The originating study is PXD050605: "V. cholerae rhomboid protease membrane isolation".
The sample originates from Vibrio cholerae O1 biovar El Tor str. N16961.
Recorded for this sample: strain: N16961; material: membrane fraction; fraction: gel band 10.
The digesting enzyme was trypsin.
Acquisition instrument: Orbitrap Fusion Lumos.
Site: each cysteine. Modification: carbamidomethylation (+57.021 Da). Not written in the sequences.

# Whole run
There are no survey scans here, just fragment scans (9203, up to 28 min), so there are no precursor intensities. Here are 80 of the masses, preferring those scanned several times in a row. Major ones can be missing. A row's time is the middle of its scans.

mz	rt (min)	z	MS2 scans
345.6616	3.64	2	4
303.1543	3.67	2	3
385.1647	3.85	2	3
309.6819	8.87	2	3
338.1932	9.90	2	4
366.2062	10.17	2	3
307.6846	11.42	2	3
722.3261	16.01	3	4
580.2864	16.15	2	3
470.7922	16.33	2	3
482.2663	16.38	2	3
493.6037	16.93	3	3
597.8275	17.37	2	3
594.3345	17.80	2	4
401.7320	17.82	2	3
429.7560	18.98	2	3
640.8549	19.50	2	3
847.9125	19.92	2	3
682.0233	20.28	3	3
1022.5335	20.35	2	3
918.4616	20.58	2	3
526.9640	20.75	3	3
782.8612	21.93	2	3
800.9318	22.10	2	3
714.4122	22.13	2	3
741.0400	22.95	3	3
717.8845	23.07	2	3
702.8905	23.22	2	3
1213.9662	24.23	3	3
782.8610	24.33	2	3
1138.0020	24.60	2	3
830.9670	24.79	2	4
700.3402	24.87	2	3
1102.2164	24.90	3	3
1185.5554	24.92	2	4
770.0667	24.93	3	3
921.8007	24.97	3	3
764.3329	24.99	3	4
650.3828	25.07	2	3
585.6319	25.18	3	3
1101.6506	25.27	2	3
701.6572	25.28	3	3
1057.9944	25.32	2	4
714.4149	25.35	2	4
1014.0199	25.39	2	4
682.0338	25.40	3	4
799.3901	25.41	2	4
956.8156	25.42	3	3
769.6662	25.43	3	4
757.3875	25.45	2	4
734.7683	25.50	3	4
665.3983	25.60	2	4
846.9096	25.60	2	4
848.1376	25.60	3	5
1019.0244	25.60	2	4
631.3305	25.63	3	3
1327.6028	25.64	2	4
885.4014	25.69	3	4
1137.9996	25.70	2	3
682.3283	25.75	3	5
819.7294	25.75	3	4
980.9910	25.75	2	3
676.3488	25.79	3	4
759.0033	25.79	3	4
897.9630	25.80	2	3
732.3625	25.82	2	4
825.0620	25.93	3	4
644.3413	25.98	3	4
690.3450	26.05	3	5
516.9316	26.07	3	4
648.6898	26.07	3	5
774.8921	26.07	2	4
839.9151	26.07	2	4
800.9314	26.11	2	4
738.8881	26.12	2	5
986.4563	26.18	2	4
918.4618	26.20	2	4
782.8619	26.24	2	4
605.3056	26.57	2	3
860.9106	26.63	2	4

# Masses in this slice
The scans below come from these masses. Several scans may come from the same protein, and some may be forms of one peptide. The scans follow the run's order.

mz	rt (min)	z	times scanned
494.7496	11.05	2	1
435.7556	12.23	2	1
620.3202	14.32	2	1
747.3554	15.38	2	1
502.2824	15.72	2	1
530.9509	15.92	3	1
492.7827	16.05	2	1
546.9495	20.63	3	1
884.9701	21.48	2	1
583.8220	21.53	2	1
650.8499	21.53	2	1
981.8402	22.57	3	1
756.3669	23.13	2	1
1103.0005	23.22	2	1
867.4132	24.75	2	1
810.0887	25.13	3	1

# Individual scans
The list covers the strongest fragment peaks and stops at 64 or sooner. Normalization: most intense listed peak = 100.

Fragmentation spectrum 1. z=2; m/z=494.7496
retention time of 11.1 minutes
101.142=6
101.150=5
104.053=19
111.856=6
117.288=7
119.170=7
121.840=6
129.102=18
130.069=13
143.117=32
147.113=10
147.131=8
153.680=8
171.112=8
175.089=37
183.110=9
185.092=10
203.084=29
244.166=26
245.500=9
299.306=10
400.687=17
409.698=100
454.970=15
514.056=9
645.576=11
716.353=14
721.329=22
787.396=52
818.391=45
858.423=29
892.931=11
First choice: GLPSEDKDK [0.90]
Matched peaks: 147.113 is y1; 721.329 is y6; 818.391 is y7; 409.698 is y7(2+); 171.112 is b2; 129.102 is y1-H2O; 400.687 is y7-H2O(2+); 143.117 is a2

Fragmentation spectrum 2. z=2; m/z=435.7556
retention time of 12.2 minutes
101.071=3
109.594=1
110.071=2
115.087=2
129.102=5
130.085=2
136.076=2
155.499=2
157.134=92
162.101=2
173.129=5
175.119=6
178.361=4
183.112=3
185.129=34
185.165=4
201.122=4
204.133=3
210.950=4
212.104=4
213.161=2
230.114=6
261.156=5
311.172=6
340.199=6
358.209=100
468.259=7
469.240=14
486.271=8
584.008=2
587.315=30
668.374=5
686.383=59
First choice: AIVTQPGGK [0.99]
Matched peaks: 204.133 is y2; 261.156 is y3; 358.209 is y4; 486.271 is y5; 587.315 is y6; 686.383 is y7; 185.129 is b2; 129.102 is y1-H2O; 130.085 is y1-NH3; 340.199 is y4-H2O; 469.240 is y5-NH3; 668.374 is y7-H2O; 157.134 is a2; 173.129 is VT-CO internal; 183.112 is VT-H2O internal; 185.165 is IV-CO internal; 201.122 is VT internal; 212.104 is PGG internal; 213.161 is IV internal; 230.114 is TQ internal; 101.071 is imm Q

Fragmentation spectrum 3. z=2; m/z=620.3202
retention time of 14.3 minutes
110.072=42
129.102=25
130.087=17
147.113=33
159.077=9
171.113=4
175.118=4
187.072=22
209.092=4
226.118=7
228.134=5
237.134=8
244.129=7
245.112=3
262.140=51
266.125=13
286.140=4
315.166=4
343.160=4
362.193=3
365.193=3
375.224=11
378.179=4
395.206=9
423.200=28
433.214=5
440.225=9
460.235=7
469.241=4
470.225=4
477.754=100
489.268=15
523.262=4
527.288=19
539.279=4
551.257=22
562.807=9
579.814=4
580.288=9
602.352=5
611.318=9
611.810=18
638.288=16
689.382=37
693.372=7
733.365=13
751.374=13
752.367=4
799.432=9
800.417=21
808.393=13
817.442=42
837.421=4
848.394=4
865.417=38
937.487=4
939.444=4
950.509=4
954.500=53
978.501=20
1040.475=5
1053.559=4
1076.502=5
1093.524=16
First choice: DAVHQSINIDK [0.99]
Matched peaks: 147.113 is y1; 262.140 is y2; 375.224 is y3; 489.268 is y4; 602.352 is y5; 689.382 is y6; 817.442 is y7; 954.500 is y8; 477.754 is y8(2+); 527.288 is y9(2+); 562.807 is y10(2+); 187.072 is b2; 286.140 is b3; 423.200 is b4; 551.257 is b5; 638.288 is b6; 751.374 is b7; 865.417 is b8; 433.214 is b8(2+); 978.501 is b9; 1093.524 is b10; 129.102 is y1-H2O; 130.087 is y1-NH3; 244.129 is y2-H2O; 245.112 is y2-NH3; 799.432 is y7-H2O; 800.417 is y7-NH3; 469.241 is y8-NH3(2+); 733.365 is b7-H2O; 848.394 is b8-NH3; 1076.502 is b10-NH3; 159.077 is a2; 395.206 is a4; 523.262 is a5; 837.421 is a8; 950.509 is a9; 611.318 is parent-H2O(2+); 611.810 is parent-NH3(2+); 171.113 is AV internal; 228.134 is IN internal; 237.134 is VH internal; 266.125 is HQ internal; 315.166 is SIN internal; 343.160 is NID internal; 365.193 is VHQ internal; 110.072 is imm H

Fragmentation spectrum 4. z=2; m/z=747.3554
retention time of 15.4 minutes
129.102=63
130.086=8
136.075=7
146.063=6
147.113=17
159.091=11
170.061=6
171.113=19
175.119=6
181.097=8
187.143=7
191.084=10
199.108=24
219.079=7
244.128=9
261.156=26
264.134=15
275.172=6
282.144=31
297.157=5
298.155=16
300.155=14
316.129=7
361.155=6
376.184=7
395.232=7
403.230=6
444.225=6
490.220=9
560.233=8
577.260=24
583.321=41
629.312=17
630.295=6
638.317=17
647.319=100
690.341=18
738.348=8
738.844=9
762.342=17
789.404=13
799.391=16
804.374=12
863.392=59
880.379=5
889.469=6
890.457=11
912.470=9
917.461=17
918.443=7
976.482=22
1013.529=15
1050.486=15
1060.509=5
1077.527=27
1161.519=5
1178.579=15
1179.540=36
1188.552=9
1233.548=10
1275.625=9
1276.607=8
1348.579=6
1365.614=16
First choice: KWECTVISNDNK [0.99]
Matched peaks: 147.113 is y1; 261.156 is y2; 376.184 is y3; 490.220 is y4; 577.260 is y5; 690.341 is y6; 789.404 is y7; 890.457 is y8; 1050.486 is y9; 1179.540 is y10; 1365.614 is y11; 444.225 is b3; 804.374 is b6; 917.461 is b7; 1233.548 is b10; 129.102 is y1-H2O; 130.086 is y1-NH3; 244.128 is y2-NH3; 560.233 is y5-NH3; 1161.519 is y10-H2O; 1348.579 is y11-NH3; 298.155 is b2-NH3; 738.348 is parent-H2O(2+); 738.844 is parent-NH3(2+); 361.155 is CTV internal; 159.091 is imm W

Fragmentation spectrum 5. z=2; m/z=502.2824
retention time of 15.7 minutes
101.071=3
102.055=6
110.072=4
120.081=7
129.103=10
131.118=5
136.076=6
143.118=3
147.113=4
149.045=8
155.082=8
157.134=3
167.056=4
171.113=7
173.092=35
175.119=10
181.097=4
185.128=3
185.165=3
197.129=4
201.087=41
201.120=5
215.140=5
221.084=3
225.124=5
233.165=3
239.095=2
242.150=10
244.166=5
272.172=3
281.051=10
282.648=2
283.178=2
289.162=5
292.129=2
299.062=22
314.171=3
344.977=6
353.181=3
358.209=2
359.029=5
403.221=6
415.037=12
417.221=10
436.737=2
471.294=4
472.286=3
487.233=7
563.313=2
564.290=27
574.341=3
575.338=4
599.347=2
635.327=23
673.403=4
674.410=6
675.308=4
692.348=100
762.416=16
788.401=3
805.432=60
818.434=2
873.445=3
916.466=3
First choice: LQYQLNPK [0.90]
Matched peaks: 147.113 is y1; 244.166 is y2; 358.209 is y3; 471.294 is y4; 599.347 is y5; 762.416 is y6; 242.150 is b2; 129.103 is y1-H2O; 873.445 is y7-NH3; 225.124 is b2-NH3; 101.071 is imm Q; 136.076 is imm Y
Likely co-fragmented peptide: AELGAFQNR, charge 2, m/z 503.26; its peaks: 175.119 is y1; 201.087 is b2; 289.162 is y2; 314.171 is b3; 417.221 is y3; 564.290 is y4; 635.327 is y5; 692.348 is y6; 805.432 is y7

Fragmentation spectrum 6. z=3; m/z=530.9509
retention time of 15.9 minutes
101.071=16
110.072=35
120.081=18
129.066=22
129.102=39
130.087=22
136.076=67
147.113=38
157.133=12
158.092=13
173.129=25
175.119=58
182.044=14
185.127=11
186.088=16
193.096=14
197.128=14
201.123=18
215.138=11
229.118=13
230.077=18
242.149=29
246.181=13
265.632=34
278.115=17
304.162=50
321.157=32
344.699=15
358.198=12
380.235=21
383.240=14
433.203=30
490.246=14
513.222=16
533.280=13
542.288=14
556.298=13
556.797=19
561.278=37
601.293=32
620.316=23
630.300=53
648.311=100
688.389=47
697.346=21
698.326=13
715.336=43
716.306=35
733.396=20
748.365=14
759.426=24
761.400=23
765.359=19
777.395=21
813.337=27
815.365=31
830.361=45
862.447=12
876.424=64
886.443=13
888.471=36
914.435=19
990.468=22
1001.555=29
First choice: AGGYIQIEAPAHHVK [0.99]
Matched peaks: 147.113 is y1; 246.181 is y2; 383.240 is y3; 688.389 is y6; 344.699 is y6(2+); 759.426 is y7; 888.471 is y8; 1001.555 is y9; 129.066 is b2; 186.088 is b3; 129.102 is y1-H2O; 130.087 is y1-NH3; 556.298 is y10-H2O(2+); 556.797 is y10-NH3(2+); 886.443 is b9-NH3; 101.071 is a2; 158.092 is a3; 278.115 is GGY internal; 542.288 is PAHHV internal; 110.072 is imm H; 136.076 is imm Y

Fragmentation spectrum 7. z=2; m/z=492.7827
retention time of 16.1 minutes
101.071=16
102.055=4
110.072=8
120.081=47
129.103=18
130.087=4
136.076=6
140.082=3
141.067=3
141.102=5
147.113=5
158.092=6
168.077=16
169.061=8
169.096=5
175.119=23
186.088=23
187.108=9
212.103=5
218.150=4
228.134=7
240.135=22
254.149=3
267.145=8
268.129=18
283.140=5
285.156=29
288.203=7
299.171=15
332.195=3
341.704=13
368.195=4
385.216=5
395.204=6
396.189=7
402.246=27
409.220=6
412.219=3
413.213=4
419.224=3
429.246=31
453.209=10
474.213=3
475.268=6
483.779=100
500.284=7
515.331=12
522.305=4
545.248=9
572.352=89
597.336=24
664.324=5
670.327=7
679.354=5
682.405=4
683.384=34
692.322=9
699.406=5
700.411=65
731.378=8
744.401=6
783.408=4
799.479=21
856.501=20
First choice: QGVQGINIR [0.99]
Matched peaks: 175.119 is y1; 288.203 is y2; 402.246 is y3; 515.331 is y4; 572.352 is y5; 700.411 is y6; 799.479 is y7; 856.501 is y8; 186.088 is b2; 285.156 is b3; 413.213 is b4; 385.216 is y3-NH3; 683.384 is y6-NH3; 168.077 is b2-H2O; 169.061 is b2-NH3; 267.145 is b3-H2O; 268.129 is b3-NH3; 395.204 is b4-H2O; 396.189 is b4-NH3; 453.209 is b5-NH3; 679.354 is b7-H2O; 101.071 is a1; 158.092 is a2; 483.779 is parent-H2O(2+); 228.134 is VQ internal; 299.171 is QGI internal

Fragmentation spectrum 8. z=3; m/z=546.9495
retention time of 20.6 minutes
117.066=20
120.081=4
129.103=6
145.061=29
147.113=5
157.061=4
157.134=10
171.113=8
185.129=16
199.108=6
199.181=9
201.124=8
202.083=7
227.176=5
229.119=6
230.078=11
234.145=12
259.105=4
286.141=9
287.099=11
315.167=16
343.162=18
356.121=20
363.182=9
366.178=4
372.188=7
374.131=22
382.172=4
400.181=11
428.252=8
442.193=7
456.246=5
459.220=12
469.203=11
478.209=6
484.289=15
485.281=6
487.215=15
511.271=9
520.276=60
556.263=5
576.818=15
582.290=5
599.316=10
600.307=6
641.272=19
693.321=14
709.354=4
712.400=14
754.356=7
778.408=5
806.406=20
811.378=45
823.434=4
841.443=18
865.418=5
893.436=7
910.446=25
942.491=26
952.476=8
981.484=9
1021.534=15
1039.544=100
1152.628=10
First choice: SGGGDILPTELDHISK [0.99]
Matched peaks: 147.113 is y1; 234.145 is y2; 484.289 is y4; 599.316 is y5; 712.400 is y6; 841.443 is y7; 942.491 is y8; 1039.544 is y9; 520.276 is y9(2+); 1152.628 is y10; 576.818 is y10(2+); 145.061 is b2; 202.083 is b3; 259.105 is b4; 374.131 is b5; 487.215 is b6; 129.103 is y1-H2O; 823.434 is y7-H2O; 1021.534 is y9-H2O; 511.271 is y9-H2O(2+); 356.121 is b5-H2O; 469.203 is b6-H2O; 582.290 is b7-H2O; 117.066 is a2; 459.220 is a6; 171.113 is PT-CO internal; 199.108 is PT internal; 199.181 is IL-CO internal; 201.124 is IS internal; 227.176 is IL internal; 229.119 is DI internal; 230.078 is GGD internal; 286.141 is GDI internal; 287.099 is GGGD internal; 343.162 is GGDI internal; 366.178 is LDH internal; 556.263 is PTELD internal; 693.321 is PTELDH internal
Likely co-fragmented peptide: LAVGLYDGMR, charge 2, m/z 547.79; its peaks: 185.129 is b2; 363.182 is y3; 478.209 is y4; 641.272 is y5; 754.356 is y6; 811.378 is y7; 910.446 is y8; 981.484 is y9

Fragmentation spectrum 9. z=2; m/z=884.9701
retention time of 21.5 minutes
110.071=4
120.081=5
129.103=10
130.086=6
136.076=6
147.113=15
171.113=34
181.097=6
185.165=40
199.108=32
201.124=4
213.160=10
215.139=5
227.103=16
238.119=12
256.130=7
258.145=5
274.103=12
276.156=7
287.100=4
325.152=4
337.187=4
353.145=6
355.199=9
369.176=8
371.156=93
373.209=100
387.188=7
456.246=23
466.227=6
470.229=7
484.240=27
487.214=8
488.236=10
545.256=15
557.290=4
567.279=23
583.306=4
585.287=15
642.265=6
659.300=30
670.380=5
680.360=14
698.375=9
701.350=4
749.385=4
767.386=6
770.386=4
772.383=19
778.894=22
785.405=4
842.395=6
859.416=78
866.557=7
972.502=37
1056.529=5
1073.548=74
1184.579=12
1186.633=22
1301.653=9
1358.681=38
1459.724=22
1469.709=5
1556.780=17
First choice: LVPTGDITISINGDPEK [0.99]
Matched peaks: 147.113 is y1; 276.156 is y2; 373.209 is y3; 488.236 is y4; 545.256 is y5; 659.300 is y6; 772.383 is y7; 859.416 is y8; 972.502 is y9; 1073.548 is y10; 1186.633 is y11; 1301.653 is y12; 1358.681 is y13; 1459.724 is y14; 1556.780 is y15; 778.894 is y15(2+); 213.160 is b2; 583.306 is b6; 129.103 is y1-H2O; 130.086 is y1-NH3; 258.145 is y2-H2O; 355.199 is y3-H2O; 470.229 is y4-H2O; 842.395 is y8-NH3; 1056.529 is y10-NH3; 770.386 is y15-NH3(2+); 185.165 is a2; 171.113 is PT-CO internal; 181.097 is PT-H2O internal; 199.108 is PT internal; 201.124 is IS internal; 215.139 is IT internal; 227.103 is PE internal; 238.119 is PTG-H2O internal; 256.130 is PTG internal; 274.103 is TGD internal; 287.100 is NGD internal; 371.156 is PTGD internal; 387.188 is TGDI internal; 484.240 is PTGDI internal; 585.287 is PTGDIT internal

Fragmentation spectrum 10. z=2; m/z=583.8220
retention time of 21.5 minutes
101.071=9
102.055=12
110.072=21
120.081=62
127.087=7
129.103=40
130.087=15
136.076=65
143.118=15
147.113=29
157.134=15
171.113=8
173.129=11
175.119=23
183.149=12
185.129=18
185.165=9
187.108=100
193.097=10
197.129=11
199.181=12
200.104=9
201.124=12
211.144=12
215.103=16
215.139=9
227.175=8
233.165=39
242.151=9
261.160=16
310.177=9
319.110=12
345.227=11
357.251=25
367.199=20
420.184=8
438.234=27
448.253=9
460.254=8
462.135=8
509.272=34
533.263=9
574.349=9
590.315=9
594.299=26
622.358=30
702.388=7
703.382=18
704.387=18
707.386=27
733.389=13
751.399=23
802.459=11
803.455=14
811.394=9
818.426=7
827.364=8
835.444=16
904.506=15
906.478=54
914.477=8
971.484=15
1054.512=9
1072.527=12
First choice: LFAQISQGFR [0.99]
Matched peaks: 175.119 is y1; 594.299 is y5; 707.386 is y6; 835.444 is y7; 906.478 is y8; 261.160 is b2; 460.254 is b4; 818.426 is y7-NH3; 233.165 is a2; 101.071 is imm Q; 120.081 is imm F

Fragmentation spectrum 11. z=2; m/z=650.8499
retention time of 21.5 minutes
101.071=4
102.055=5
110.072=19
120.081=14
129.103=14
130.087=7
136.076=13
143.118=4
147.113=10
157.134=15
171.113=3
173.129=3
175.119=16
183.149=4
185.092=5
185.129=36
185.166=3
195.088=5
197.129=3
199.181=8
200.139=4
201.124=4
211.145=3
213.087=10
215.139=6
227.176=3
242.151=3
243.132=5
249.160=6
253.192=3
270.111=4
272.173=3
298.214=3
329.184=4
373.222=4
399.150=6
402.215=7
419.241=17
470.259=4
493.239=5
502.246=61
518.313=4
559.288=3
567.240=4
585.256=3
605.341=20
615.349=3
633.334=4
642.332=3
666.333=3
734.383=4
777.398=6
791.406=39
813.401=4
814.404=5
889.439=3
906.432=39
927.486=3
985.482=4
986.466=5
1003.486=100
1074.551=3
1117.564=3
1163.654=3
First choice: LAIPDGESVPFR [0.99]
Matched peaks: 175.119 is y1; 419.241 is y3; 518.313 is y4; 605.341 is y5; 734.383 is y6; 791.406 is y7; 906.432 is y8; 1003.486 is y9; 502.246 is y9(2+); 185.129 is b2; 298.214 is b3; 402.215 is y3-NH3; 985.482 is y9-H2O; 986.466 is y9-NH3; 493.239 is y9-H2O(2+); 157.134 is a2; 642.332 is parent-NH3(2+); 183.149 is IP-CO internal; 185.092 is PD-CO internal; 197.129 is VP internal; 211.145 is IP internal; 213.087 is PD internal; 270.111 is PDG internal; 399.150 is PDGE internal; 585.256 is PDGESV internal; 102.055 is imm E; 120.081 is imm F

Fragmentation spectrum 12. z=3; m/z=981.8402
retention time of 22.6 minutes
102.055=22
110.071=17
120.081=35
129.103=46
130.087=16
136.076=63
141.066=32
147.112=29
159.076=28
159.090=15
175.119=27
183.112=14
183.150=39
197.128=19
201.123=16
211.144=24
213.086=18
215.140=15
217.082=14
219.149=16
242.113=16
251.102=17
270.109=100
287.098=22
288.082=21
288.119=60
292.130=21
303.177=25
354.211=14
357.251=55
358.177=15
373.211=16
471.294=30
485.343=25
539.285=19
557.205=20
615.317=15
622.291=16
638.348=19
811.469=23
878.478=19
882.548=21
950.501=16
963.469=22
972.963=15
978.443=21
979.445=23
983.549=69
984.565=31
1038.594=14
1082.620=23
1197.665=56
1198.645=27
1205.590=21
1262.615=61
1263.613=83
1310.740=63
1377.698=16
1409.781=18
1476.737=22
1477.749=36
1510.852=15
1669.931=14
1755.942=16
First choice: ASEINGDYQPISSATVIDVTAYYKPIK [0.99]
Matched peaks: 147.112 is y1; 357.251 is y3; 485.343 is y4; 811.469 is y6; 983.549 is y8; 1082.620 is y9; 1197.665 is y10; 1310.740 is y11; 1409.781 is y12; 1510.852 is y13; 1755.942 is y16; 878.478 is y16(2+); 159.076 is b2; 288.119 is b3; 129.103 is y1-H2O; 130.087 is y1-NH3; 141.066 is b2-H2O; 270.109 is b3-H2O; 287.098 is NGD internal; 102.055 is imm E; 136.076 is imm Y

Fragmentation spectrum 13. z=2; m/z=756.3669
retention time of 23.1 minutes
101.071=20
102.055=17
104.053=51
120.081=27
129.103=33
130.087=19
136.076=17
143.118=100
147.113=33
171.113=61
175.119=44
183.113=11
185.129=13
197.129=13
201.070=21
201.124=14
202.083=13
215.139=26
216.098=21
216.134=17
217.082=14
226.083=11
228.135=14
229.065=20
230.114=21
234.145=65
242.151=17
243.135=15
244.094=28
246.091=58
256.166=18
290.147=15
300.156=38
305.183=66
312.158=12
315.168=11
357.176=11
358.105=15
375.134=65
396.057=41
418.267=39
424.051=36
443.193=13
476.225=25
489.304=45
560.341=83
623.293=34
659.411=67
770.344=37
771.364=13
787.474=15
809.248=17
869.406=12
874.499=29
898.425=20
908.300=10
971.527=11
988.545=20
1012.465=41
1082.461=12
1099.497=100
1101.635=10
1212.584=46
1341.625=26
First choice: GIELSNQFFWDR [0.99]
Matched peaks: 175.119 is y1; 290.147 is y2; 476.225 is y3; 623.293 is y4; 898.425 is y6; 1012.465 is y7; 1099.497 is y8; 1212.584 is y9; 1341.625 is y10; 171.113 is b2; 300.156 is b3; 1082.461 is y8-NH3; 143.118 is a2; 315.168 is LSN internal; 101.071 is imm Q; 102.055 is imm E; 120.081 is imm F

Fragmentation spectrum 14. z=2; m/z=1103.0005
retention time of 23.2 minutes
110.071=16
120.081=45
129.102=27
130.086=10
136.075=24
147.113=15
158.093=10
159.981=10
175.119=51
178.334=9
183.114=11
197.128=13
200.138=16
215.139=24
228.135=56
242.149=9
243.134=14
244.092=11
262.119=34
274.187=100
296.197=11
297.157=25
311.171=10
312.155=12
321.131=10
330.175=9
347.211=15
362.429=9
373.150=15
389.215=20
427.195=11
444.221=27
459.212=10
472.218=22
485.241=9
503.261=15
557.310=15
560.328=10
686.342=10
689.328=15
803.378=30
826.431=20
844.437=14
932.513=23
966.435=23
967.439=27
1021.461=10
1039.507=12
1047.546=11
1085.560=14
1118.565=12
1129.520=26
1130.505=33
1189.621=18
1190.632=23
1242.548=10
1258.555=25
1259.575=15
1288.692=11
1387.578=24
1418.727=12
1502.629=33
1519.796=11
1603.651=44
First choice: AGVFNLTDEEYYNWNDVR [0.99]
Matched peaks: 175.119 is y1; 274.187 is y2; 389.215 is y3; 503.261 is y4; 689.328 is y5; 803.378 is y6; 966.435 is y7; 1129.520 is y8; 1258.555 is y9; 1387.578 is y10; 1502.629 is y11; 1603.651 is y12; 228.135 is b3; 158.093 is y1-NH3; 485.241 is y4-H2O; 472.218 is b5-NH3; 686.342 is b7-NH3; 200.138 is a3; 197.128 is LT-H2O internal; 215.139 is LT internal; 262.119 is FN internal; 120.081 is imm F; 136.075 is imm Y; 967.439 is y7 13C

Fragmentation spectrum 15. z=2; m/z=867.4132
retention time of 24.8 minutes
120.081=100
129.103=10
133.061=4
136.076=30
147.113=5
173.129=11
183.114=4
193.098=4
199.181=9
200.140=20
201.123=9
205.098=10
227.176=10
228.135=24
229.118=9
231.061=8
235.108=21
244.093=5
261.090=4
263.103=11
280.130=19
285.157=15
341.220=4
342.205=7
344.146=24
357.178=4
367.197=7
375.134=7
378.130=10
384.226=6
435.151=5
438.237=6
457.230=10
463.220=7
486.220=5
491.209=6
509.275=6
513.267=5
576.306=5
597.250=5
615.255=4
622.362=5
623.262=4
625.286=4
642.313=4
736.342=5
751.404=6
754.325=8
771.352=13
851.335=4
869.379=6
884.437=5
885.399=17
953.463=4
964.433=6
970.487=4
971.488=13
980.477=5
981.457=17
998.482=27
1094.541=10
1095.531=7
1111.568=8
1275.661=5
First choice: NLGVEEENILLDDFGG [0.99]
Matched peaks: 133.061 is y2; 280.130 is y3; 623.262 is y6; 228.135 is b2; 285.157 is b3; 384.226 is b4; 513.267 is b5; 642.313 is b6; 771.352 is b7; 885.399 is b8; 998.482 is b9; 1111.568 is b10; 367.197 is b4-NH3; 625.286 is b6-NH3; 754.325 is b7-NH3; 980.477 is b9-H2O; 981.457 is b9-NH3; 1094.541 is b10-NH3; 200.140 is a2; 970.487 is a9; 199.181 is IL-CO internal; 201.123 is VE-CO internal; 205.098 is FG internal; 227.176 is IL internal; 229.118 is VE internal; 231.061 is DD internal; 235.108 is DF-CO internal; 244.093 is EN internal; 263.103 is DF internal; 341.220 is NIL internal; 342.205 is LLD internal; 344.146 is LDD internal; 357.178 is ENI internal; 378.130 is DDF internal; 435.151 is DDFG internal; 457.230 is LLDD internal; 486.220 is EENI internal; 120.081 is imm F
Likely co-fragmented peptide: MENLYFAGLFTDGELAKDVDYTGYELAAGYK, charge 4, m/z 866.91; its peaks: 147.113 is y1; 261.090 is b2; 375.134 is b3; 438.237 is y4; 509.275 is y5; 622.362 is y6; 751.404 is y7; 971.488 is y9

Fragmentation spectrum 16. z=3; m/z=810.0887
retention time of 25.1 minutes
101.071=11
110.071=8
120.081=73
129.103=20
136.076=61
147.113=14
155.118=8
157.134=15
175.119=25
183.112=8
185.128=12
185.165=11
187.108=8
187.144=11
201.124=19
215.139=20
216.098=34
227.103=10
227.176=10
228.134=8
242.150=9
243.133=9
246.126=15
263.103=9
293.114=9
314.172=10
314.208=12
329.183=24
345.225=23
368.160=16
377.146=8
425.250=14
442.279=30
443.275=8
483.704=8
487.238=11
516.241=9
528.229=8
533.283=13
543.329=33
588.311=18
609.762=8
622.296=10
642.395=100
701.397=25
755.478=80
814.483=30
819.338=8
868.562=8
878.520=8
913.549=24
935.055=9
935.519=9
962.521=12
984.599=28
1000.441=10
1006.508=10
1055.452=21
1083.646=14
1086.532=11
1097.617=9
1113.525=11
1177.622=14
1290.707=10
First choice: YGFFIQDEIAFDNLIVTPGIR [0.99]
Matched peaks: 175.119 is y1; 345.225 is y3; 442.279 is y4; 543.329 is y5; 642.395 is y6; 755.478 is y7; 868.562 is y8; 368.160 is b3; 1000.441 is b8; 1113.525 is b9; 425.250 is y4-NH3; 157.134 is IA-CO internal; 183.112 is VT-H2O internal; 185.128 is IA internal; 201.124 is VT internal; 215.139 is EI-CO internal; 227.176 is LI internal; 228.134 is NL internal; 242.150 is IQ internal; 243.133 is EI internal; 263.103 is FD internal; 314.172 is EIA internal; 314.208 is IVT internal; 377.146 is FDN internal; 101.071 is imm Q; 120.081 is imm F; 136.076 is imm Y

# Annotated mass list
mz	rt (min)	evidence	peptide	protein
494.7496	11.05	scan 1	GLPSEDKDK	Heme transport protein HutA (Q9KM13)
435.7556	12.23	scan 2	AIVTQPGGK	nqrF
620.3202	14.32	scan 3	DAVHQSINIDK	Heme transport protein HutA (Q9KM13)
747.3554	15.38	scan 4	KWECTVISNDNK	nqrF
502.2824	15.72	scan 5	LQYQLNPK	Heme transport protein HutA (Q9KM13)
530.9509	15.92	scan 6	AGGYIQIEAPAHHVK	nqrF
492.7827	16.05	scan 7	QGVQGINIR	Heme transport protein HutA (Q9KM13)
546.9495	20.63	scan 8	SGGGDILPTELDHISK	nqrF
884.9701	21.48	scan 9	LVPTGDITISINGDPEK	nqrF
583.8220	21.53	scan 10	LFAQISQGFR	Heme transport protein HutA (Q9KM13)
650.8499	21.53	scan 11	LAIPDGESVPFR	nqrF
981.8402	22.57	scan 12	ASEINGDYQPISSATVIDVTAYYKPIK	Heme transport protein HutA (Q9KM13)
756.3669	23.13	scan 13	GIELSNQFFWDR	Heme transport protein HutA (Q9KM13)
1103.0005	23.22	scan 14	AGVFNLTDEEYYNWNDVR	Heme transport protein HutA (Q9KM13)
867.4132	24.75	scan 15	NLGVEEENILLDDFGG	nqrF
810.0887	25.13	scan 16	YGFFIQDEIAFDNLIVTPGIR	Heme transport protein HutA (Q9KM13)

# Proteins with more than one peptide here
- Scans 1, 3, 5, 7, 10, 12, 13, 14 and 16: 9 peptides of Heme transport protein HutA (VC_A0576, Q9KM13). These scans cover residues 87-95, 235-242, 390-410, 457-466, 539-549, 554-565, 625-651 and 657-683 of its 698 residues.
- Scans 2, 4, 6, 8, 9, 11 and 15: 7 peptides of Na(+)-translocating NADH-quinone reductase subunit F (nqrF, Q9X4Q8). These scans cover residues 29-54, 85-100, 132-143, 152-178 and 393-408 of its 408 residues.